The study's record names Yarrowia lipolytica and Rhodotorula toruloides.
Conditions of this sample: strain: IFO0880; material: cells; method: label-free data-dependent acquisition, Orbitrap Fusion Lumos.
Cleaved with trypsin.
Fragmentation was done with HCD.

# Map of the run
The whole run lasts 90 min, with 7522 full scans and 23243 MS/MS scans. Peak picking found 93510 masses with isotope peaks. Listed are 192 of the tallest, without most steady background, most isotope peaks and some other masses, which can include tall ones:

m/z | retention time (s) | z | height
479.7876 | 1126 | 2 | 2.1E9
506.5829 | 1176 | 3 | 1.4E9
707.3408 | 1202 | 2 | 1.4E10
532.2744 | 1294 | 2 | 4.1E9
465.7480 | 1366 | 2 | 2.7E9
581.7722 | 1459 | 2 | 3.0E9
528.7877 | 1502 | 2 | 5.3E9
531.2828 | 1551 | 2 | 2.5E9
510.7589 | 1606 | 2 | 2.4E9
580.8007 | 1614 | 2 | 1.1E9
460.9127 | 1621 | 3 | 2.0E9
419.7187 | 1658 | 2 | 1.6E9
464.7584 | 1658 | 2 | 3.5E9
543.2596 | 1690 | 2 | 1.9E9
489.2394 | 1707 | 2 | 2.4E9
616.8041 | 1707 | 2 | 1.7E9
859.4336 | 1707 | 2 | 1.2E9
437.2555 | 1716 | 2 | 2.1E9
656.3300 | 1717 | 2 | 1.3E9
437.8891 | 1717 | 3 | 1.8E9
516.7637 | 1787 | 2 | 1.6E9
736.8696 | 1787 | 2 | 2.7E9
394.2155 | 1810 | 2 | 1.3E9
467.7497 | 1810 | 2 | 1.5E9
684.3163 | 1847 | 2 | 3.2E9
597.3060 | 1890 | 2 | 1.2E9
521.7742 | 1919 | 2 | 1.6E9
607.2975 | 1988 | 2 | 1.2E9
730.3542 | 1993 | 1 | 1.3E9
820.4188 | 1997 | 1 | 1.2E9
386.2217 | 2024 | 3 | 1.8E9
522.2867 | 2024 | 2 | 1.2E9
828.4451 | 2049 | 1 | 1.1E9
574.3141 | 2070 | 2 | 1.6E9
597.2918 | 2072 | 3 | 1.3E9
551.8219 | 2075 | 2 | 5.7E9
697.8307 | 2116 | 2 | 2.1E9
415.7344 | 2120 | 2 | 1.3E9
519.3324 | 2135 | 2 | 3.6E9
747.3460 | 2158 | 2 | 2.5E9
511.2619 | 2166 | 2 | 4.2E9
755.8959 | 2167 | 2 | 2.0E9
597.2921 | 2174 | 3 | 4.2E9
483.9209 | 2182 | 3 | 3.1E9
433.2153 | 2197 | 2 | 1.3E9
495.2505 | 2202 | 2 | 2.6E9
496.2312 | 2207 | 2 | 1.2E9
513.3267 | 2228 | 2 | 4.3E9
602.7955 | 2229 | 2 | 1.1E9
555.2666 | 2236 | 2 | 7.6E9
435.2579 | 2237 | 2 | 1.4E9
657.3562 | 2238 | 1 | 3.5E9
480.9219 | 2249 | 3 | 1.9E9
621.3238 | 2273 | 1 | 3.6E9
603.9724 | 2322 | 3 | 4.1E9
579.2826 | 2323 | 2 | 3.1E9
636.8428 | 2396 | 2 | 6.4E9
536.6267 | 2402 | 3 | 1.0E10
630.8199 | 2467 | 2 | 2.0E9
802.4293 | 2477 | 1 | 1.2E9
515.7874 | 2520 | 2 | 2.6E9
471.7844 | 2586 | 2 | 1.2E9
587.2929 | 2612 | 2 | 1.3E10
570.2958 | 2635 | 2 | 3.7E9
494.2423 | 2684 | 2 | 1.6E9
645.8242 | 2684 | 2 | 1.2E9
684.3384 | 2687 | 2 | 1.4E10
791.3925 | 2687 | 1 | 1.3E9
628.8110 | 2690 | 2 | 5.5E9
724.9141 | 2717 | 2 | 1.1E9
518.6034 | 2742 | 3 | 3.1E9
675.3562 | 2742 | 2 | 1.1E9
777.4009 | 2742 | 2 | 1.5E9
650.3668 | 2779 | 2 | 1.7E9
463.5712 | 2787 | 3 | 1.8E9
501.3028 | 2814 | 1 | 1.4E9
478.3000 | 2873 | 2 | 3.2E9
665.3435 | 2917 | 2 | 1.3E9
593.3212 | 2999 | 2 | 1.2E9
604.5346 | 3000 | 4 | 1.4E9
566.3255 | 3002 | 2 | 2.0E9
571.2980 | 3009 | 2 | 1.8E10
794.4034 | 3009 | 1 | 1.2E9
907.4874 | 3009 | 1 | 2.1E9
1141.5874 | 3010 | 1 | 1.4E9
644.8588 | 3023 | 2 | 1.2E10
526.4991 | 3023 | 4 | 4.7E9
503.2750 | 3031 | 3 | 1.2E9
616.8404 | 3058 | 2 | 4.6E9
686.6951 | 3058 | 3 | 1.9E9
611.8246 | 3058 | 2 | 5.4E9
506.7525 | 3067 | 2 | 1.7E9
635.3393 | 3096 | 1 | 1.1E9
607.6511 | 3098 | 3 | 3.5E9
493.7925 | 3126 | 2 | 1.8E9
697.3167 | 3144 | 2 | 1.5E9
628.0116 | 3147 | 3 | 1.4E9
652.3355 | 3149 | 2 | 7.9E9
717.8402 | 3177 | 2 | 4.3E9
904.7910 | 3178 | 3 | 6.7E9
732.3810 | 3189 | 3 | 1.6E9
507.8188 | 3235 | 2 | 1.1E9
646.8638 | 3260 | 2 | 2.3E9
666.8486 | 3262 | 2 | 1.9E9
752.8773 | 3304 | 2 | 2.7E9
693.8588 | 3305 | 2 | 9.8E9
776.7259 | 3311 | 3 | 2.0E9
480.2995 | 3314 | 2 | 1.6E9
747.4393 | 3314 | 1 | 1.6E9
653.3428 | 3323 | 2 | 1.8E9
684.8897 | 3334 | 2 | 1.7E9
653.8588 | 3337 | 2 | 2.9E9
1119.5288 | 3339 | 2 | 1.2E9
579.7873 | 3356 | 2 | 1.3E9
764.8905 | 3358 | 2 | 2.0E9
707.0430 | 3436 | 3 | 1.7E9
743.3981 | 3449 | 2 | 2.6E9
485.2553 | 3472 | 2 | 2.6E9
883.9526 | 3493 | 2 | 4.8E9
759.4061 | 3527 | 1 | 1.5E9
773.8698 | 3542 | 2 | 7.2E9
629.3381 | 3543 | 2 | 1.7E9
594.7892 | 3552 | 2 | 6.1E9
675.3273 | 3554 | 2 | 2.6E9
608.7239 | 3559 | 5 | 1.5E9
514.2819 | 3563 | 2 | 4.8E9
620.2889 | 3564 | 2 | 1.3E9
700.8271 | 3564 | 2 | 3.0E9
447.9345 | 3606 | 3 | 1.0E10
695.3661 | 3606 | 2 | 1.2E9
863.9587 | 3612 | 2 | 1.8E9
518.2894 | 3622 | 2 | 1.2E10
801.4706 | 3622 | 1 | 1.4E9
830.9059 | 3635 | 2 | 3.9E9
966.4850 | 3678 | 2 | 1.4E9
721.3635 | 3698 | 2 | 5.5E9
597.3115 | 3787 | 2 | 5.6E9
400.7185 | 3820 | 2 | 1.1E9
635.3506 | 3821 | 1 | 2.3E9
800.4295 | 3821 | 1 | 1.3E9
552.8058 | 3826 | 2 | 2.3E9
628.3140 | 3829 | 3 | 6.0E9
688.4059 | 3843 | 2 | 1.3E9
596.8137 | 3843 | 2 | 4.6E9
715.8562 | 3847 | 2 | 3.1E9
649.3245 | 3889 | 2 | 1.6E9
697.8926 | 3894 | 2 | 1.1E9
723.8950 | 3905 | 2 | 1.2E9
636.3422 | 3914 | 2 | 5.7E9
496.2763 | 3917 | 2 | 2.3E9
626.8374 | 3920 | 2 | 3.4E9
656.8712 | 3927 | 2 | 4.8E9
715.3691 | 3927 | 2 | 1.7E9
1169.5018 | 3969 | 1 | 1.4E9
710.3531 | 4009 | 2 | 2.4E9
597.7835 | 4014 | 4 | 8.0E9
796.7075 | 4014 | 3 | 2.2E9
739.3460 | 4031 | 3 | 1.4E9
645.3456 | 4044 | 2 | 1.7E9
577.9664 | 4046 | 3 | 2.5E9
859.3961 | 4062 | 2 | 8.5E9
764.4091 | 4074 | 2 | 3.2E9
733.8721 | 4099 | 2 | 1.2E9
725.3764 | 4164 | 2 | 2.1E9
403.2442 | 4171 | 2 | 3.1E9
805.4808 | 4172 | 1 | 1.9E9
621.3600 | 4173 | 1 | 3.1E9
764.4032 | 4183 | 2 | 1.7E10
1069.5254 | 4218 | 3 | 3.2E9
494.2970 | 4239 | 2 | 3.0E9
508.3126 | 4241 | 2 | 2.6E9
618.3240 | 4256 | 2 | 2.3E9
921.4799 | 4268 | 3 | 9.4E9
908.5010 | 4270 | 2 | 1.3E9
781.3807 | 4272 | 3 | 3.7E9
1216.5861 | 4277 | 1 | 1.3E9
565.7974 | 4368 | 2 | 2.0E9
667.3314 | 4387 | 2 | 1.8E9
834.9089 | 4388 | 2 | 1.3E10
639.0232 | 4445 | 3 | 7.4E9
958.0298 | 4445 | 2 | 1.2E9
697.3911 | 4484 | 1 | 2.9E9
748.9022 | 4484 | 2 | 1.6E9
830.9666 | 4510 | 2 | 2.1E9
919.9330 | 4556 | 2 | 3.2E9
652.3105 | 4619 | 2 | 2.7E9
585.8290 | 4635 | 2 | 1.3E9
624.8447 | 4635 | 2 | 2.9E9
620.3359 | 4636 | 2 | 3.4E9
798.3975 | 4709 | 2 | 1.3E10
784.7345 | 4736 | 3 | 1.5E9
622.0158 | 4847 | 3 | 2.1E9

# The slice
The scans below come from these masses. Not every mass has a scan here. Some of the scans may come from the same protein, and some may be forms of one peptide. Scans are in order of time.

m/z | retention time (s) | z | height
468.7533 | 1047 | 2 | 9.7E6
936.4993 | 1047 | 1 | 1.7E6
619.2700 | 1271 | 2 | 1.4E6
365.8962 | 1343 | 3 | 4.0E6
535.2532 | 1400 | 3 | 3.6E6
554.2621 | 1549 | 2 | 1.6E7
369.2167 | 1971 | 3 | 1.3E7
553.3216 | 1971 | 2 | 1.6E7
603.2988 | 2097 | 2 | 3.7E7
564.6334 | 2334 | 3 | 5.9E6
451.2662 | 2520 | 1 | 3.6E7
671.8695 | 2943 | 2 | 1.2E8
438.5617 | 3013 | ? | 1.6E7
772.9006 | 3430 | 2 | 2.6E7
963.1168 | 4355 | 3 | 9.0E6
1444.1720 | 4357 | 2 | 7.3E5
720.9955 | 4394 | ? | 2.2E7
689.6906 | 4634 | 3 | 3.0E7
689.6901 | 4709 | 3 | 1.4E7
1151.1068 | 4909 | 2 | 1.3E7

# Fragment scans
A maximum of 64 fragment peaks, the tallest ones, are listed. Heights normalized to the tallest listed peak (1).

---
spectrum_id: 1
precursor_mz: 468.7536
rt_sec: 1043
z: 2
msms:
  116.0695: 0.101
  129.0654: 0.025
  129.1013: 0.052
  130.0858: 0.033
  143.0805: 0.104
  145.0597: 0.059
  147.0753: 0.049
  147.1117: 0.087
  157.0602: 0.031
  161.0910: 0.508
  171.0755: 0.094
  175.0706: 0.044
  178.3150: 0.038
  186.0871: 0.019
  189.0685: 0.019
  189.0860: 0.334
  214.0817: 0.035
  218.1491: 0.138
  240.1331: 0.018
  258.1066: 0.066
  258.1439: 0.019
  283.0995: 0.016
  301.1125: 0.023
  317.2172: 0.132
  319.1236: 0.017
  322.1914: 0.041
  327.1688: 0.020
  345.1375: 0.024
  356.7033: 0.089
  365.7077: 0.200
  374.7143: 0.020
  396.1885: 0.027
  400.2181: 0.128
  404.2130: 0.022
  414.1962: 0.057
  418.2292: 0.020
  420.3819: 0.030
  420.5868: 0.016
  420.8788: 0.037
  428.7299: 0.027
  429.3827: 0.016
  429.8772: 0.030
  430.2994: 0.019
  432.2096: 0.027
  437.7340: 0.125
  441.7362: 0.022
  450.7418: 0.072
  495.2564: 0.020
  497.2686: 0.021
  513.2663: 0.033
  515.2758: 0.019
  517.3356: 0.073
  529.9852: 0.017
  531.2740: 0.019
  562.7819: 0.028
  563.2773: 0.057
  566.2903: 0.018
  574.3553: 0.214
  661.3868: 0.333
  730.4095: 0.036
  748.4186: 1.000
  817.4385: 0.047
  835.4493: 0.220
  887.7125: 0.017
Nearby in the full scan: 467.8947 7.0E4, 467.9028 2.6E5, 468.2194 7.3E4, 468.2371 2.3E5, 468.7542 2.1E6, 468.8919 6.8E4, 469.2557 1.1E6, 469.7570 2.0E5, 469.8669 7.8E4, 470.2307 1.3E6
Peak labels: 147.11 (y1 +K), 218.15 (y2 +A), 317.22 (y3 +V), 430.30 (y4 +I), 517.34 (y5 +S), 574.36 (y6 +G), 661.39 (y7 +S), 748.42 (y8 +S), 374.71 (y8++), 835.45 (y9 +S), 418.23 (y9++), 189.09 (b2 +TS), 129.10 (y1-H2O), 130.09 (y1-NH3), 322.19 (y7-H2O++), 730.41 (y8-H2O), 365.71 (y8-H2O++), 817.44 (y9-H2O), 171.08 (b2-H2O), 258.11 (b3-H2O), 345.14 (b4-H2O), 161.09 (a2), 145.06 (SG internal), 147.08 (SS-CO internal), 157.06 (SS-H2O internal), 175.07 (SS internal), 240.13 (GSI-H2O internal), 258.14 (GSI internal), 319.12 (SSSG internal)
Top hit: TSSSGSIVAK
Conf.: 0.99

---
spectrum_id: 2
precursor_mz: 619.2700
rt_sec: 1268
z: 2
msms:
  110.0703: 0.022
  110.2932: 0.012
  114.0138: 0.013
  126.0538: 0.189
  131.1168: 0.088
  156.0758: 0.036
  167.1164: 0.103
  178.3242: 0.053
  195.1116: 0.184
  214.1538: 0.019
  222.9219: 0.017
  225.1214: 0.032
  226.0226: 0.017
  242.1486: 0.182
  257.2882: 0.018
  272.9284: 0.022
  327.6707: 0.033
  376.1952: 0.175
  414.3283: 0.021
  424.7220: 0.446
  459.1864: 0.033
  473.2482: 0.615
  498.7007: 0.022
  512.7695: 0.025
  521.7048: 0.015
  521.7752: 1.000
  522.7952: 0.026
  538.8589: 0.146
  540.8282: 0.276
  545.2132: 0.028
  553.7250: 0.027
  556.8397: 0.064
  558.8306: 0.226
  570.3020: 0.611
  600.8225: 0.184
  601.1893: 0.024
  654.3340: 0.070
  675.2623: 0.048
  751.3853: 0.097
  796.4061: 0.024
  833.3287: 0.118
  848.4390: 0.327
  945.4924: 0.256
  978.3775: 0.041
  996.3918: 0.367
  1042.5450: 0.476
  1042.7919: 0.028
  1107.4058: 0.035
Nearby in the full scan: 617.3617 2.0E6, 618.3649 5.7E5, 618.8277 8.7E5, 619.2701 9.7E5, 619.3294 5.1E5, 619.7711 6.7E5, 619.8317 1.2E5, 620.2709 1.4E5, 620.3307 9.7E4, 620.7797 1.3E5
Peak labels: 156.08 (y1 +H), 459.19 (y4 +SSE), 675.26 (y6 +SE), 833.33 (y8 +GT), 996.39 (y9 +Y), 498.70 (y9++), 242.15 (b2 +LQ), 978.38 (y9-H2O), 1107.41 (y10-NH3), 553.73 (y10-H2O++), 225.12 (b2-NH3), 214.15 (a2), 110.07 (immonium H)
Top hit: LQYGTSESSEH
Conf.: 0.80
Alternative assignments: other - 0.20

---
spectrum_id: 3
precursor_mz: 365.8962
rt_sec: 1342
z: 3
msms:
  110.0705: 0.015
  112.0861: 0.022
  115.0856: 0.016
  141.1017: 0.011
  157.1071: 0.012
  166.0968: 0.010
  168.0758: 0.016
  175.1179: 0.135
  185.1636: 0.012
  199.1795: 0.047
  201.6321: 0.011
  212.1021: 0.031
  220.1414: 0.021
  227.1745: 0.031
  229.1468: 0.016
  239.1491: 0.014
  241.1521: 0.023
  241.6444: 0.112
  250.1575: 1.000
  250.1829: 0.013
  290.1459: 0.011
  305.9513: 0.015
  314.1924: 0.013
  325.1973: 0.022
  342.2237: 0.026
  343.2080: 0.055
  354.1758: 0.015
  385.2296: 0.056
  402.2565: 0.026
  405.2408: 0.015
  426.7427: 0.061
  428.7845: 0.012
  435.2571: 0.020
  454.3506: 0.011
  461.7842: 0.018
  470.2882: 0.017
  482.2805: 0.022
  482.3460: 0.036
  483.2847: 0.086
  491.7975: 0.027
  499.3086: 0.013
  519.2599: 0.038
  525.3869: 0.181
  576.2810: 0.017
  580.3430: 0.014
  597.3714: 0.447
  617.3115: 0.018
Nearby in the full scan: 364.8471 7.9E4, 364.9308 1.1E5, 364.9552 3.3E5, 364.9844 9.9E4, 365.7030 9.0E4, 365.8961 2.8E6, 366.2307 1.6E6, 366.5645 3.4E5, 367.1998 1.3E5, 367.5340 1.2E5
Peak labels: 175.12 (y1 +R), 402.26 (y3 +AR), 201.63 (y3++), 499.31 (y4 +P), 250.16 (y4++), 435.26 (y7++ +VRD), 491.80 (y8++ +L), 227.17 (b2 +LL), 482.35 (b4 +VR), 597.37 (b5 +D), 157.11 (y1-H2O), 314.19 (y2-NH3), 385.23 (y3-NH3), 482.28 (y4-NH3), 241.64 (y4-NH3++), 426.74 (y7-NH3++), 483.28 (y8-NH3++), 580.34 (b5-NH3), 199.18 (a2), 454.35 (a4), 325.20 (PAR internal), 112.09 (immonium R-NH3)
Top hit: LLVRDPARR
Conf.: 0.99

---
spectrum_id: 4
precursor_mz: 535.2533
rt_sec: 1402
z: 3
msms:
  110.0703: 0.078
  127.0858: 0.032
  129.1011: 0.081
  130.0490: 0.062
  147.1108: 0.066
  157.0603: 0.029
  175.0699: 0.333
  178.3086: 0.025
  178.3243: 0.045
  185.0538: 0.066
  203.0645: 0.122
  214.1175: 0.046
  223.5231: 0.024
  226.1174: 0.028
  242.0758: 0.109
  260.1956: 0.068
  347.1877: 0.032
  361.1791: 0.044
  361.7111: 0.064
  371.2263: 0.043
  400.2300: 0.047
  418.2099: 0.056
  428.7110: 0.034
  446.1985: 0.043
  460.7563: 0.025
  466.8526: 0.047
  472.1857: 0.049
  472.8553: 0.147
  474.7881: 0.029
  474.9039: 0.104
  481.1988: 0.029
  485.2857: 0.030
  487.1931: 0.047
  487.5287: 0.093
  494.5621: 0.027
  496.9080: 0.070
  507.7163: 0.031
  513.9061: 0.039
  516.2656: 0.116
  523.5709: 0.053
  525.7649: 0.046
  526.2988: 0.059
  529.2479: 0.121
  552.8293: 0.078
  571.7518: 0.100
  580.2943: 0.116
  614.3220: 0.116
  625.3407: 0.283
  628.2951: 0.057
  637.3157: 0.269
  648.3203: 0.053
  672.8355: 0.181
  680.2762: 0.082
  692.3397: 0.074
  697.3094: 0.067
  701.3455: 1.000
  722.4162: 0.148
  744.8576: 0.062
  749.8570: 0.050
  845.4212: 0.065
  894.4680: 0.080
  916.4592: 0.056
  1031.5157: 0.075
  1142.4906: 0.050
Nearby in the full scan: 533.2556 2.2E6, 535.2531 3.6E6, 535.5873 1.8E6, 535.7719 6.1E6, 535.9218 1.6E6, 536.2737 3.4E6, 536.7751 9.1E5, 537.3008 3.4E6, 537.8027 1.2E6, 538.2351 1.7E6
Peak labels: 147.11 (y1 +K), 260.20 (y2 +L), 526.30 (y4 +HE), 722.42 (y6 +PV), 361.71 (y6++), 894.47 (y8 +GD), 1031.52 (y9 +H), 516.27 (y9++), 580.29 (y11++ +GA), 637.32 (y12++ +N), 672.84 (y13++ +A), 701.35 (y14++ +G), 744.86 (y15++ +S), 496.91 (y15+++), 203.06 (b2 +DS), 129.10 (y1-H2O), 371.23 (y3-H2O), 692.34 (y14-H2O++), 185.05 (b2-H2O), 242.08 (b3-H2O), 175.07 (a2), 529.25 (parent-H2O+++), 110.07 (immonium H)
Top hit: DSGANGAHGDPVHELK
Conf.: 0.99

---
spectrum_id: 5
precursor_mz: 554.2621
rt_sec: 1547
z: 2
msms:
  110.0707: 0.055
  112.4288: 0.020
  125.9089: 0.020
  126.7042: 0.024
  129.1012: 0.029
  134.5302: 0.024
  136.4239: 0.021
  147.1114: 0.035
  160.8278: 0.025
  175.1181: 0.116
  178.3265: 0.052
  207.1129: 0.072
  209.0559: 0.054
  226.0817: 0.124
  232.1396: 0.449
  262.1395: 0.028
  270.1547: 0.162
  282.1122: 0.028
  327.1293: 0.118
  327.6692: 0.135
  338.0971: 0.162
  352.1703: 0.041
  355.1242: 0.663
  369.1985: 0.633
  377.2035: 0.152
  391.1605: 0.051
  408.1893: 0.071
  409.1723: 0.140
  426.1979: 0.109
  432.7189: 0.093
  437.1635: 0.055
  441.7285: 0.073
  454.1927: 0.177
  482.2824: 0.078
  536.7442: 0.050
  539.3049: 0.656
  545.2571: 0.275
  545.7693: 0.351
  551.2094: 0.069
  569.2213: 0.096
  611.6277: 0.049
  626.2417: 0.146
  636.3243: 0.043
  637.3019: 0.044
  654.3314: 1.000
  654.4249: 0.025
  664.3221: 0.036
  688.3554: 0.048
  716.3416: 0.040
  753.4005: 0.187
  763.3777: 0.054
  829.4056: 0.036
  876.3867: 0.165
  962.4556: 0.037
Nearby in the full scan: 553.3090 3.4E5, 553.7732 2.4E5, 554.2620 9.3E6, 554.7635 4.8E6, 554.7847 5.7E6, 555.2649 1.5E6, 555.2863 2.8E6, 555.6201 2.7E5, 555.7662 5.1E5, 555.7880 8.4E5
Peak labels: 175.12 (y1 +R), 232.14 (y2 +G), 369.20 (y3 +H), 482.28 (y4 +I), 539.30 (y5 +G), 270.15 (y5++), 654.33 (y6 +D), 327.67 (y6++), 753.40 (y7 +V), 377.20 (y7++), 441.73 (y8++ +E), 226.08 (b2 +[Gln->pyro-Glu]-QN), 355.12 (b3 +E), 454.19 (b4 +V), 569.22 (b5 +D), 626.24 (b6 +G), 876.39 (b8 +IH), 352.17 (y3-NH3), 636.32 (y6-H2O), 637.30 (y6-NH3), 432.72 (y8-H2O++), 209.06 (b2-NH3), 338.10 (b3-NH3), 437.16 (b4-NH3), 551.21 (b5-H2O), 327.13 (a3), 426.20 (a4), 545.26 (parent-H2O++), 110.07 (immonium H)
Top hit: [Gln->pyro-Glu]-QNEVDGIHGR
Conf.: 0.99

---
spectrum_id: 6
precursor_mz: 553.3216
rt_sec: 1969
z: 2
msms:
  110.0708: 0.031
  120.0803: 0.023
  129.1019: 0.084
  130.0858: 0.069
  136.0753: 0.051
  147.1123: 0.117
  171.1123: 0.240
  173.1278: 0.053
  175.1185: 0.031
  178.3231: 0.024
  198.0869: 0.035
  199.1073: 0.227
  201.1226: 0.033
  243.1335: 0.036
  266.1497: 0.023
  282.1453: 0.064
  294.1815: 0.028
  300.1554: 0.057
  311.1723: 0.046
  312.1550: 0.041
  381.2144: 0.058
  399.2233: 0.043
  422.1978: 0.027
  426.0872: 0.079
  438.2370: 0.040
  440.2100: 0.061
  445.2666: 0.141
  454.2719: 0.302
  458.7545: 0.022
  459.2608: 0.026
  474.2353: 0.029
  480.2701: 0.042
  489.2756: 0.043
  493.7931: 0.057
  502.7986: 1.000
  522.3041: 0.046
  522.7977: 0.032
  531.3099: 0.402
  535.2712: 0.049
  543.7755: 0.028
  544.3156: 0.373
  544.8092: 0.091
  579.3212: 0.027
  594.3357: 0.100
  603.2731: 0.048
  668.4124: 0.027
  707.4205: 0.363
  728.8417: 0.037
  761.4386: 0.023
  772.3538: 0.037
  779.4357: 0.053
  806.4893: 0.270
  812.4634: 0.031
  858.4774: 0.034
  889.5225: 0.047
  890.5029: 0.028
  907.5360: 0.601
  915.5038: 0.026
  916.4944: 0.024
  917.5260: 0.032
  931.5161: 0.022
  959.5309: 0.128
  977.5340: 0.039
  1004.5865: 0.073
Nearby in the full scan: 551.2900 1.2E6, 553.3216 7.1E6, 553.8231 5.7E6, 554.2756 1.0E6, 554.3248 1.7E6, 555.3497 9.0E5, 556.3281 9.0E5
Peak labels: 147.11 (y1 +K), 294.18 (y2 +F), 438.24 (y4 +SG), 594.34 (y5 +R), 707.42 (y6 +I), 806.49 (y7 +V), 907.54 (y8 +T), 454.27 (y8++), 1004.59 (y9 +P), 502.80 (y9++), 199.11 (b2 +TP), 300.16 (b3 +T), 399.22 (b4 +V), 668.41 (b6 +IR), 812.46 (b8 +SG), 959.53 (b9 +F), 480.27 (b9++), 129.10 (y1-H2O), 130.09 (y1-NH3), 889.52 (y8-H2O), 890.50 (y8-NH3), 445.27 (y8-H2O++), 493.79 (y9-H2O++), 282.15 (b3-H2O), 381.21 (b4-H2O), 171.11 (a2), 544.32 (parent-H2O++), 544.81 (parent-NH3++), 173.13 (TV-CO internal), 201.12 (TV internal), 120.08 (immonium F)
Top hit: TPTVIRSGFK
Conf.: 0.99

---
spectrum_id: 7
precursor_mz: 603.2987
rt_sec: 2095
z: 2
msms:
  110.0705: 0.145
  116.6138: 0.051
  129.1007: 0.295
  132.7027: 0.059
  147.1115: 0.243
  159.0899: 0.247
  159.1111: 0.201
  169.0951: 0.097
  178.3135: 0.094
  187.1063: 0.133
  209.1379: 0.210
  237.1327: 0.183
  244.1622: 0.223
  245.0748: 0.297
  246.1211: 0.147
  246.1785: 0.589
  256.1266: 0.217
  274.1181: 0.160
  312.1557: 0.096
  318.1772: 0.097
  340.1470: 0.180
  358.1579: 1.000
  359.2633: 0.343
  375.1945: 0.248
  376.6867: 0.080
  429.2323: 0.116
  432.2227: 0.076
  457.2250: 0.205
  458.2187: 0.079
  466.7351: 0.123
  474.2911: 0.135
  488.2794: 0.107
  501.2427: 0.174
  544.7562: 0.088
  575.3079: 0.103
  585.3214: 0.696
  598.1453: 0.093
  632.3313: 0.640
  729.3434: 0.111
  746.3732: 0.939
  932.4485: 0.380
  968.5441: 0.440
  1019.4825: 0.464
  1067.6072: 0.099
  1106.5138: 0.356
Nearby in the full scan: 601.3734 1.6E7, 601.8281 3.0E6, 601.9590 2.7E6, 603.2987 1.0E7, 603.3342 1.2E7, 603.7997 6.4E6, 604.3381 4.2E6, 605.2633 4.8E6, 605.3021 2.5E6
Peak labels: 147.11 (y1 +K), 318.18 (y4 +GGG), 375.19 (y5 +G), 488.28 (y6 +L), 575.31 (y7 +S), 632.33 (y8 +G), 746.37 (y9 +N), 932.45 (y10 +W), 1019.48 (y11 +S), 1106.51 (y12 +S), 187.11 (b2 +VS), 129.10 (y1-H2O), 729.34 (y9-NH3), 458.22 (y10-NH3++), 501.24 (y11-H2O++), 544.76 (y12-H2O++), 169.10 (b2-H2O), 256.13 (b3-H2O), 159.11 (a2), 246.12 (SW-CO internal), 274.12 (SW internal), 159.09 (immonium W)
Top hit: VSSWNGSLGGGGK
Conf.: 0.99

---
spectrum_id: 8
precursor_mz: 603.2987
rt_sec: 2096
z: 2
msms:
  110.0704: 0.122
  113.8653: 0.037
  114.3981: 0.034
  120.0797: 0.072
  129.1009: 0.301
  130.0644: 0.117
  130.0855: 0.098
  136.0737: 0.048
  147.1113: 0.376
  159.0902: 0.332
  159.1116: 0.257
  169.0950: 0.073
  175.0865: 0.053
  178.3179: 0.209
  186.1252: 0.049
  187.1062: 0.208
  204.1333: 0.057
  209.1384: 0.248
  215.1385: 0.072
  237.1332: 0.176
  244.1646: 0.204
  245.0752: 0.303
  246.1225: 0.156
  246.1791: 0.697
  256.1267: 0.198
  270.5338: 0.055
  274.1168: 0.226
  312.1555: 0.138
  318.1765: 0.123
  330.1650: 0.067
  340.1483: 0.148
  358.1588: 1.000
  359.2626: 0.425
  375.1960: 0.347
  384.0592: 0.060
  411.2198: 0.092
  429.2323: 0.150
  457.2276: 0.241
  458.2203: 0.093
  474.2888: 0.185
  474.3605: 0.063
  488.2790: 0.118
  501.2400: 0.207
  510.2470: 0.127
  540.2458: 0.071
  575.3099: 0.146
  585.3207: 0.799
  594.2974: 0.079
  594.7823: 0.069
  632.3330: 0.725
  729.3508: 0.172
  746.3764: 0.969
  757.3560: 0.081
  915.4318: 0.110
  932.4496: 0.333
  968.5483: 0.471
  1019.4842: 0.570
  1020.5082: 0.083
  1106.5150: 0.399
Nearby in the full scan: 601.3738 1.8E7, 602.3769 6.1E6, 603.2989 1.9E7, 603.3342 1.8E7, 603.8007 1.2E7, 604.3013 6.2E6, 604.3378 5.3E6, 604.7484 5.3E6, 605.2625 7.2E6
The same precursor as scan 7 and at about the same time. The peaks in common include scan 7's y5, y6, y7, y8, y9, y10, y11 and y12.
Peak labels: 147.11 (y1 +K), 204.13 (y2 +G), 318.18 (y4 +GG), 375.20 (y5 +G), 488.28 (y6 +L), 575.31 (y7 +S), 632.33 (y8 +G), 746.38 (y9 +N), 932.45 (y10 +W), 1019.48 (y11 +S), 510.25 (y11++), 1106.52 (y12 +S), 187.11 (b2 +VS), 129.10 (y1-H2O), 130.09 (y1-NH3), 729.35 (y9-NH3), 915.43 (y10-NH3), 458.22 (y10-NH3++), 501.24 (y11-H2O++), 169.10 (b2-H2O), 256.13 (b3-H2O), 159.11 (a2), 594.30 (parent-H2O++), 594.78 (parent-NH3++), 246.12 (SW-CO internal), 274.12 (SW internal), 159.09 (immonium W)
Top hit: VSSWNGSLGGGGK
Conf.: 0.99

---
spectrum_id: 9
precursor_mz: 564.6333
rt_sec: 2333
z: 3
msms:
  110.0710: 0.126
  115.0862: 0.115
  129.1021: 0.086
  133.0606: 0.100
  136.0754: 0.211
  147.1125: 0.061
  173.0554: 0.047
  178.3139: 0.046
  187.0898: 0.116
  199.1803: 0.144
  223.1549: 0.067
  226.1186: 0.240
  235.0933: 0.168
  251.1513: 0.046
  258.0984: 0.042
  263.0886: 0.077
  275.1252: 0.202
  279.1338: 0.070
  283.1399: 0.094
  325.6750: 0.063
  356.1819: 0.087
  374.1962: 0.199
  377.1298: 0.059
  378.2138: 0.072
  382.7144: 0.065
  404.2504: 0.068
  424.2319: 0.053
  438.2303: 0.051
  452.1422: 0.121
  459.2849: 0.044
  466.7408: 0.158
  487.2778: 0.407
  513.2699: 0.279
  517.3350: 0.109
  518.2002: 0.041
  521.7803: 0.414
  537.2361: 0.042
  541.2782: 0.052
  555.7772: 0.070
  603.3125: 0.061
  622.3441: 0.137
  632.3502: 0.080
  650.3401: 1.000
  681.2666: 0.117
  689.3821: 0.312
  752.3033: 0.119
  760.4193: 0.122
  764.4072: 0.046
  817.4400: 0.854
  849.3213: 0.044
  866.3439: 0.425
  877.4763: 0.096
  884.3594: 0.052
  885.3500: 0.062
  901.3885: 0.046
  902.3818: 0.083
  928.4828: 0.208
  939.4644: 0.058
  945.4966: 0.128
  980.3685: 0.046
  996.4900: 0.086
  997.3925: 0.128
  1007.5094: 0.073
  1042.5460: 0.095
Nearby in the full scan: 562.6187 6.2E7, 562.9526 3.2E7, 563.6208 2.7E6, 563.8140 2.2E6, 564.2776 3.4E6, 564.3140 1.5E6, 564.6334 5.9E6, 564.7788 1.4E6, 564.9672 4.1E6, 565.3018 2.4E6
Peak labels: 147.11 (y1 +K), 404.25 (y4 +SAV), 517.34 (y5 +L), 689.38 (y7 +GD), 760.42 (y8 +A), 817.44 (y9 +G), 945.50 (y10 +Q), 1042.55 (y11 +P), 521.78 (y11++), 603.31 (y12++ +Y), 275.13 (b2 +HH), 374.20 (b3 +V), 487.28 (b4 +I), 650.34 (b5 +Y), 325.68 (b5++), 438.23 (b7++ +PQ), 466.74 (b8++ +G), 129.10 (y1-H2O), 513.27 (y11-NH3++), 356.18 (b3-H2O), 459.28 (a4), 622.34 (a5), 173.06 (GD internal), 226.12 (PQ internal), 283.14 (PQG internal), 110.07 (immonium H), 136.08 (immonium Y)
Top hit: HHVIYPQGAGDLSAVK
Conf.: 0.99
Probable co-eluting peptide: MMNAYC[Nethylmaleimide]DR, charge 2, m/z 564.72; its peaks: 263.09 (b2), 377.13 (b3), 518.20 (y3), 681.27 (y4), 752.30 (y5), 866.34 (y6), 997.39 (y7)

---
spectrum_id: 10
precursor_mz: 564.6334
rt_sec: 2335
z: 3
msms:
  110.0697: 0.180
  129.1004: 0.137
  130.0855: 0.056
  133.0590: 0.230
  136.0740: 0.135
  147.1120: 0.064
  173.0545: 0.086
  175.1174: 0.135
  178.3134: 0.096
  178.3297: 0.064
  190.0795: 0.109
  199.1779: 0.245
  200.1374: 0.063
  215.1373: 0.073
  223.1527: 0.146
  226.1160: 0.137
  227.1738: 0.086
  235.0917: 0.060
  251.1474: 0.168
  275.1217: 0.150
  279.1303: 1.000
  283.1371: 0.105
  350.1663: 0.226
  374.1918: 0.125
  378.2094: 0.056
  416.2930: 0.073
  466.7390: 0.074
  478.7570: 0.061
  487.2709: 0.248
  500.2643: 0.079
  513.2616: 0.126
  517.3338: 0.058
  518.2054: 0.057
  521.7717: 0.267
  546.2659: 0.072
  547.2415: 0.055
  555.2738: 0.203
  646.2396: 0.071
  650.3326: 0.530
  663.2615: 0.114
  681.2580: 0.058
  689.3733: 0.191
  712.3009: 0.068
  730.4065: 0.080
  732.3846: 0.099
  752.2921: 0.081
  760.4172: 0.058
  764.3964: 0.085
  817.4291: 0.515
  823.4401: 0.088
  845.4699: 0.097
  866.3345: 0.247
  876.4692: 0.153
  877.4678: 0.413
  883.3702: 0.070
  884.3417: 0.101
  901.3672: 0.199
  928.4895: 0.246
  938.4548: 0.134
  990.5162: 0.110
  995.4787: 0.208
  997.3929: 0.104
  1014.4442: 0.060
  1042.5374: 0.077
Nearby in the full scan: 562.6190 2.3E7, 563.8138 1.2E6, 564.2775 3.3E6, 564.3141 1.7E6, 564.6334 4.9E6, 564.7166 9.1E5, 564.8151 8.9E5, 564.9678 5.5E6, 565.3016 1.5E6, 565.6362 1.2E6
Same precursor as scan 9 and at about the same time. Recurring here: scan 9's b8++, y1, y5, y7, y8, y9, y11 and y11++.
Peak labels: 147.11 (y1 +K), 517.33 (y5), 689.37 (y7 +GD), 760.42 (y8 +A), 817.43 (y9 +G), 1042.54 (y11 +PQ), 521.77 (y11++), 275.12 (b2 +HH), 374.19 (b3 +V), 487.27 (b4 +I), 650.33 (b5 +Y), 466.74 (b8++ +PQG), 129.10 (y1-H2O), 130.09 (y1-NH3), 513.26 (y11-NH3++), 283.14 (PQG internal), 110.07 (immonium H), 136.07 (immonium Y)
Top hit: HHVIYPQGAGDLSAVK
Conf.: 0.99

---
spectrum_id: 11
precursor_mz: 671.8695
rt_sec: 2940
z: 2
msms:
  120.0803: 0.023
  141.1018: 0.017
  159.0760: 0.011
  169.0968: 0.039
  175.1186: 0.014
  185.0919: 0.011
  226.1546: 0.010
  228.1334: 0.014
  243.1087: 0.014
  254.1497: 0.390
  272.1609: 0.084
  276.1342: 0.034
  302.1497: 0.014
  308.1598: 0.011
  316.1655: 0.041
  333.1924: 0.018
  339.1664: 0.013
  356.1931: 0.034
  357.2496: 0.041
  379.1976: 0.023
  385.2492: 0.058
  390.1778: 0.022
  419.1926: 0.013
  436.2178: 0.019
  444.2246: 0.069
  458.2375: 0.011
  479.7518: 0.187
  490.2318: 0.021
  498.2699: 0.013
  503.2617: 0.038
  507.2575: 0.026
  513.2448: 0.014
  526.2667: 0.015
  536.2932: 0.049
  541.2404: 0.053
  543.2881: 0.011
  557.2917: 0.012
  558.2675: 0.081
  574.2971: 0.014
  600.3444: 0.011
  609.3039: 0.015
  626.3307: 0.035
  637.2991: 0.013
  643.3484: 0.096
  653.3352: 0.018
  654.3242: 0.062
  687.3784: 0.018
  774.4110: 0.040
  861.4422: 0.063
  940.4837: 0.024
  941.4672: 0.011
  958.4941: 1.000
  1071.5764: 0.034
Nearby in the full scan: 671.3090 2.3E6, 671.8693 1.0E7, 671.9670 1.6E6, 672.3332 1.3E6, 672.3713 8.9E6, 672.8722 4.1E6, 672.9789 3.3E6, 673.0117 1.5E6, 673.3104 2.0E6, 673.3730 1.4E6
Peak labels: 175.12 (y1 +R), 600.34 (y5), 687.38 (y6 +S), 774.41 (y7 +S), 861.44 (y8 +S), 479.75 (y9++ +P), 1071.58 (y10 +L), 536.29 (y10++), 159.08 (b2 +GT), 272.16 (b3 +L), 385.25 (b4 +L), 958.49 (b10), 379.20 (y7-NH3++), 254.15 (b3-H2O), 940.48 (b10-H2O), 941.47 (b10-NH3), 357.25 (a4), 185.09 (PS internal)
Top hit: GTLLPSSSSQPLR
Conf.: 0.99

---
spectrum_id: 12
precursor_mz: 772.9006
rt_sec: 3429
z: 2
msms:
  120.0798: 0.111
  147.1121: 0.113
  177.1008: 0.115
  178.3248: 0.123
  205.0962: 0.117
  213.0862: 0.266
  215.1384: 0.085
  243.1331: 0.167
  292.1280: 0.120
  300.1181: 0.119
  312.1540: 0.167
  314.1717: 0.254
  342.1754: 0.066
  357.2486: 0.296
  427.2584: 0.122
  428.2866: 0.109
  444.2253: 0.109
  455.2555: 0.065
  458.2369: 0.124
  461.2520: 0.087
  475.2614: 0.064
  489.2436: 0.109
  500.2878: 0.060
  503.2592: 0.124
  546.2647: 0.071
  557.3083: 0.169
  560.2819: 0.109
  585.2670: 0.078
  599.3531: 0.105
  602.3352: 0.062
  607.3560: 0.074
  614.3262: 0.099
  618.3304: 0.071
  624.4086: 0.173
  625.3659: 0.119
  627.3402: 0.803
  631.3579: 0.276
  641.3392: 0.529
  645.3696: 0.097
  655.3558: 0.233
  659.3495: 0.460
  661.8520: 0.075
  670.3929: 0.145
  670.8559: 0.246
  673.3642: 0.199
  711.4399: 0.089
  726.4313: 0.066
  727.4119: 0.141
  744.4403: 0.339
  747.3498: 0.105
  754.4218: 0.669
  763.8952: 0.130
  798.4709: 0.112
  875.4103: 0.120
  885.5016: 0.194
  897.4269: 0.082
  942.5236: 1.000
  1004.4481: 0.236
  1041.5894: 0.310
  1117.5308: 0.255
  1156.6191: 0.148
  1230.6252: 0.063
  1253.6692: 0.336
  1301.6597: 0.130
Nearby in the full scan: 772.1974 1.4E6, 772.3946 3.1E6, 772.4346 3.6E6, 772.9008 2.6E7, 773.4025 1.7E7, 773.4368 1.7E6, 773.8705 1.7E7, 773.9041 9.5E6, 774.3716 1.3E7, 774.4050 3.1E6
Peak labels: 147.11 (y1 +K), 357.25 (y3 +PL), 428.29 (y4 +A), 624.41 (y6 +PV), 711.44 (y7 +S), 798.47 (y8 +S), 885.50 (y9 +S), 942.52 (y10 +G), 1041.59 (y11 +V), 1156.62 (y12 +D), 1253.67 (y13 +P), 627.34 (y13++), 670.86 (y14++ +S), 205.10 (b2 +GF), 292.13 (b3 +S), 618.33 (y13-H2O++), 661.85 (y14-H2O++), 585.27 (b6-H2O), 177.10 (a2), 763.90 (parent-H2O++), 213.09 (PD internal), 300.12 (SPD internal), 312.15 (PDV internal), 120.08 (immonium F)
Top hit: GFSPDVGSSSPVAPLK
Conf.: 0.99

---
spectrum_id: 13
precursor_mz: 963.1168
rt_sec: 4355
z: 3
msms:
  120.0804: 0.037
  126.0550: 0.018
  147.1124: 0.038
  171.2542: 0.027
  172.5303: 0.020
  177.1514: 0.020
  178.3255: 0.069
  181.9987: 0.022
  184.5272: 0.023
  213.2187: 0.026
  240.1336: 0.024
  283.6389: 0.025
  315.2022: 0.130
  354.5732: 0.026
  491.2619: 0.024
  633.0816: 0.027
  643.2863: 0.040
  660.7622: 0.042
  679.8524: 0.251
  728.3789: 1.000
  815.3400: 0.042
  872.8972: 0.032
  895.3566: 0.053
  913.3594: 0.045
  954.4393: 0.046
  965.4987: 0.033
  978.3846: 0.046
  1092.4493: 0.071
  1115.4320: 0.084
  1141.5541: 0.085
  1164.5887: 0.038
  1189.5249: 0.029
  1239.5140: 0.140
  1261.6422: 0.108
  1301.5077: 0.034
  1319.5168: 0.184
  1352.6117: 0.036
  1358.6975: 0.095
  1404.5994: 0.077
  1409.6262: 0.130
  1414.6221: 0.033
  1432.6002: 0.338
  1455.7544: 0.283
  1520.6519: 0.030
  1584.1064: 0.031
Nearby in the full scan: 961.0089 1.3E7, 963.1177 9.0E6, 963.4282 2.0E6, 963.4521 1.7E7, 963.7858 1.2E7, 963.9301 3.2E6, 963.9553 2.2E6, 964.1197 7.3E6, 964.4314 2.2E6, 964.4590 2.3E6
Peak labels: 147.11 (y1 +K), 315.20 (y3 +PA), 965.50 (y9), 1164.59 (y11 +AQ), 1261.64 (y12 +P), 1358.70 (y13 +P), 679.85 (y13++), 1455.75 (y14 +P), 728.38 (y14++), 913.36 (b9), 1115.43 (b11 +SD), 1319.52 (b13 +FG), 1432.60 (b14 +L), 895.36 (b9-H2O), 1301.51 (b13-H2O), 1404.60 (a14), 491.26 (PPPAQ internal), 120.08 (immonium F)
Top hit: DQHSDSGSVSDFGLPPPAQFDSSTLPAK
Conf.: 0.90

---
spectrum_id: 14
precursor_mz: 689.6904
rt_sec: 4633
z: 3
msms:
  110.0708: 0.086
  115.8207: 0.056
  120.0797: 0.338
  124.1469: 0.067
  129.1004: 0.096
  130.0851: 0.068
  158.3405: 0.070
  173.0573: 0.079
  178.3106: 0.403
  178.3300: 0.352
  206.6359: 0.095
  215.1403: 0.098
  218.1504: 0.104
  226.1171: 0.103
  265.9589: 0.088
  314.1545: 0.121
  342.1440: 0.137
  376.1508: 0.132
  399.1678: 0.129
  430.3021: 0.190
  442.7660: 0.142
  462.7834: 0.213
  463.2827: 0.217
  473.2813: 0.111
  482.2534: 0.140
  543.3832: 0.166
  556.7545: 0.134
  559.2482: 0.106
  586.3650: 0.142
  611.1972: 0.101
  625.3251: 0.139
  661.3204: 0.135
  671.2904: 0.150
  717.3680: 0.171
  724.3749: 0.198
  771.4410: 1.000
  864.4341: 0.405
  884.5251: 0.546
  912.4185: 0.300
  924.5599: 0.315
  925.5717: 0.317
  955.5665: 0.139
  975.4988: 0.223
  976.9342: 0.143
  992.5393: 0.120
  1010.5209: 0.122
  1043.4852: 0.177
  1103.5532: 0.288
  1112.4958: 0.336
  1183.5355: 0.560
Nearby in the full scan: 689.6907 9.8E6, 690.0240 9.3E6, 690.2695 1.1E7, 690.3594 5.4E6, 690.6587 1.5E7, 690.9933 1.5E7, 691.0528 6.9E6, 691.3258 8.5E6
Peak labels: 430.30 (y4), 543.38 (y5 +I), 771.44 (y6 +C[Nethylmaleimide]), 884.53 (y7 +I), 442.77 (y7++), 955.57 (y8 +A), 724.37 (b6), 1112.50 (b10), 556.75 (b10++), 1183.54 (b11 +A), 129.10 (y1-H2O), 130.09 (y1-NH3), 399.17 (C[Nethylmaleimide]IG internal), 110.07 (immonium H)
Top hit: IYHPNVTDDGAIC[Nethylmaleimide]IGLLK
Conf.: 0.90

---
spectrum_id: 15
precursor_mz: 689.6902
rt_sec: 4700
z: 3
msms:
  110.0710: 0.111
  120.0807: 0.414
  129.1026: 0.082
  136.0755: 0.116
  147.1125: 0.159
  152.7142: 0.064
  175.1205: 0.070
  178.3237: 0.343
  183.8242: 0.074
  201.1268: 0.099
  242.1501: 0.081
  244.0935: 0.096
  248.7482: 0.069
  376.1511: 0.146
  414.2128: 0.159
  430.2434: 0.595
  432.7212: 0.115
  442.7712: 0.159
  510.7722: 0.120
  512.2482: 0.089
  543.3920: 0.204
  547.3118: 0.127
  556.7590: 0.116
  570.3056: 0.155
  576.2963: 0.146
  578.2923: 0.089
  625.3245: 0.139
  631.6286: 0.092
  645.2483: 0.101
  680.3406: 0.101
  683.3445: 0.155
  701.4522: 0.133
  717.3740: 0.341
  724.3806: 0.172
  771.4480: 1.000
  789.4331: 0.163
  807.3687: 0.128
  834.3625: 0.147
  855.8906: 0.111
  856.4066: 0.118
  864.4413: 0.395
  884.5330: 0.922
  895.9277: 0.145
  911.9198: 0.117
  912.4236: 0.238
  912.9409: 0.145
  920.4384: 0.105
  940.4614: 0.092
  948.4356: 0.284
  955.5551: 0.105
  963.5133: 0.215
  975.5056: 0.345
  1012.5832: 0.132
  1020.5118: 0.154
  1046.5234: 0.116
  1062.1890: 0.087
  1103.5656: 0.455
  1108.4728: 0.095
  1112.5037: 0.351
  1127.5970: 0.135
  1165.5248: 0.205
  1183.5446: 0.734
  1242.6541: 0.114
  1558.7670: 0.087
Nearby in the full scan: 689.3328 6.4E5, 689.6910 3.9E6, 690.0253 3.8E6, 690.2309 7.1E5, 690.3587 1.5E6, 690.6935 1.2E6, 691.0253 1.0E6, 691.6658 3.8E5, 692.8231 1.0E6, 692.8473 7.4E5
The same precursor as scan 14. Recurring here: that scan's b10, b10++, b11, y5, y6, y7, y7++ and y8.
Peak labels: 147.11 (y1 +K), 543.39 (y5), 771.45 (y6 +C[Nethylmaleimide]), 884.53 (y7 +I), 442.77 (y7++), 955.56 (y8 +A), 1012.58 (y9 +G), 1127.60 (y10 +D), 1242.65 (y11 +D), 414.21 (b3 +IYH), 625.32 (b5 +PN), 724.38 (b6 +V), 940.46 (b8 +TD), 1112.50 (b10 +DG), 556.76 (b10++), 1183.54 (b11 +A), 129.10 (y1-H2O), 1165.52 (b11-H2O), 895.93 (b16-NH3++), 242.15 (GAI internal), 244.09 (DGA internal), 110.07 (immonium H), 136.08 (immonium Y)
Top hit: IYHPNVTDDGAIC[Nethylmaleimide]IGLLK
Conf.: 0.99

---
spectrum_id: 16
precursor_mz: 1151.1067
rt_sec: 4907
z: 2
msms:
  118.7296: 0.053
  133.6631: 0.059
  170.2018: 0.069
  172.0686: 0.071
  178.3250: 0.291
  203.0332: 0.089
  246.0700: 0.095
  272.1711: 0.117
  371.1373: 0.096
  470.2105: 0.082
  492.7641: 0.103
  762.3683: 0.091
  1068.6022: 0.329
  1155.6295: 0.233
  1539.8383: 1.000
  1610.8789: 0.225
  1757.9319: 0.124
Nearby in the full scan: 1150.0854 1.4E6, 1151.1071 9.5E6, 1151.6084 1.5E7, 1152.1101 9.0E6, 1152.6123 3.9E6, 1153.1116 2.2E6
Peak labels: 272.17 (y2 +PR), 1068.60 (y10), 1155.63 (y11 +S), 1539.84 (y15), 1610.88 (y16 +A), 1757.93 (y17 +F), 762.37 (b8)
Top hit: SNASLAFAPSSLSPPSTTLSLPR
Conf.: 0.90

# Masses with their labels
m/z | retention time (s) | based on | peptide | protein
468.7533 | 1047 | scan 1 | TSSSGSIVAK | BY PROTMAP: gi|342321539|gb|EGU13472.1| GTP binding protein 4 [Rhodotorula glutinis ATCC 204091] (A0A0K3CHX8)
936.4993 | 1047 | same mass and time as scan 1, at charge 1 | TSSSGSIVAK | BY PROTMAP: gi|342321539|gb|EGU13472.1| GTP binding protein 4 [Rhodotorula glutinis ATCC 204091] (A0A0K3CHX8)
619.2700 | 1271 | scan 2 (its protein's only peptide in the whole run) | LQYGTSESSEH (uncertain) | Uncharacterized protein (A0A2T0AEE1), if the peptide is right (rests on one peptide)
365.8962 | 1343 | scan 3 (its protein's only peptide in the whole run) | LLVRDPARR | FGENESH: predicted gene_12.1 protein (A0A0K3CND5) (rests on one peptide)
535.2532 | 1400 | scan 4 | DSGANGAHGDPVHELK | BY PROTMAP: gi|342321539|gb|EGU13472.1| GTP binding protein 4 [Rhodotorula glutinis ATCC 204091] (A0A0K3CHX8)
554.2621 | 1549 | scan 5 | [Gln->pyro-Glu]-QNEVDGIHGR | Uncharacterized protein (A0A2S9ZXR5)
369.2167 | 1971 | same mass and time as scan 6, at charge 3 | TPTVIRSGFK | BY PROTMAP: gi|342321539|gb|EGU13472.1| GTP binding protein 4 [Rhodotorula glutinis ATCC 204091] (A0A0K3CHX8)
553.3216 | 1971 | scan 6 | TPTVIRSGFK | BY PROTMAP: gi|342321539|gb|EGU13472.1| GTP binding protein 4 [Rhodotorula glutinis ATCC 204091] (A0A0K3CHX8)
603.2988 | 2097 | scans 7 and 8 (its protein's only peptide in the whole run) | VSSWNGSLGGGGK | BY PROTMAP: gi|472586251|gb|EMS23779.1| Ras-related protein Rab-4B [Rhodosporidium toruloides NP11] gi|647397663|emb|CDR40890.1| RHTO0S05e08394g1_1 [Rhodosporidium toruloides] (A0A0K3CMH9) (rests on one peptide)
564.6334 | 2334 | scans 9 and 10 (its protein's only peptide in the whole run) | HHVIYPQGAGDLSAVK | BY PROTMAP: gi|472585368|gb|EMS22922.1| WD repeat protein [Rhodosporidium toruloides NP11] gi|647399522|emb|CDR44370.1| RHTO0S09e03180g1_1 [Rhodosporidium toruloides] (A0A0K3CRS0) (rests on one peptide)
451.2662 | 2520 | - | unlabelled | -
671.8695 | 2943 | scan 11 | GTLLPSSSSQPLR | Adenylate cyclase (A0A0K3C8T6)
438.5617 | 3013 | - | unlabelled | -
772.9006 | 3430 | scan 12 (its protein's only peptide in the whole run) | GFSPDVGSSSPVAPLK | DNA replication checkpoint mediator MRC1 domain-containing protein (A0A0K3CGE9) (rests on one peptide)
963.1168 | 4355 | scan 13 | DQHSDSGSVSDFGLPPPAQFDSSTLPAK | Adenylate cyclase (A0A0K3C8T6)
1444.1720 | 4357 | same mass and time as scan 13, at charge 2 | DQHSDSGSVSDFGLPPPAQFDSSTLPAK | Adenylate cyclase (A0A0K3C8T6)
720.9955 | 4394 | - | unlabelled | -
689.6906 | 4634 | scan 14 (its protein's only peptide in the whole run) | IYHPNVTDDGAIC[Nethylmaleimide]IGLLK | E2 ubiquitin-conjugating enzyme (A0A2T0A7K9) (rests on one peptide)
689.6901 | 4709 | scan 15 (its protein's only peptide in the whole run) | IYHPNVTDDGAIC[Nethylmaleimide]IGLLK | E2 ubiquitin-conjugating enzyme (A0A2T0A7K9) (rests on one peptide)
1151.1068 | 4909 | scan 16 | SNASLAFAPSSLSPPSTTLSLPR | Uncharacterized protein (A0A2S9ZXR5)

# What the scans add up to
- Scans 1, 4 and 6: 3 peptides of BY PROTMAP: gi|342321539|gb|EGU13472.1| GTP binding protein 4 [Rhodotorula glutinis ATCC 204091] (FGENESH: predicted gene_8.279, A0A0K3CHX8). These scans cover residues 30-39, 593-602 and 817-832 of its 1007 residues.
- Scans 5 and 16: 2 peptides of Uncharacterized protein (AAT19DRAFT_11304, A0A2S9ZXR5). These scans cover residues 69-78 and 119-141 of its 286 residues.
- Scans 11 and 13: 2 peptides of Adenylate cyclase (FGENESH: predicted gene_3.471, A0A0K3C8T6). These scans cover residues 75-87 and 128-155 of its 2009 residues.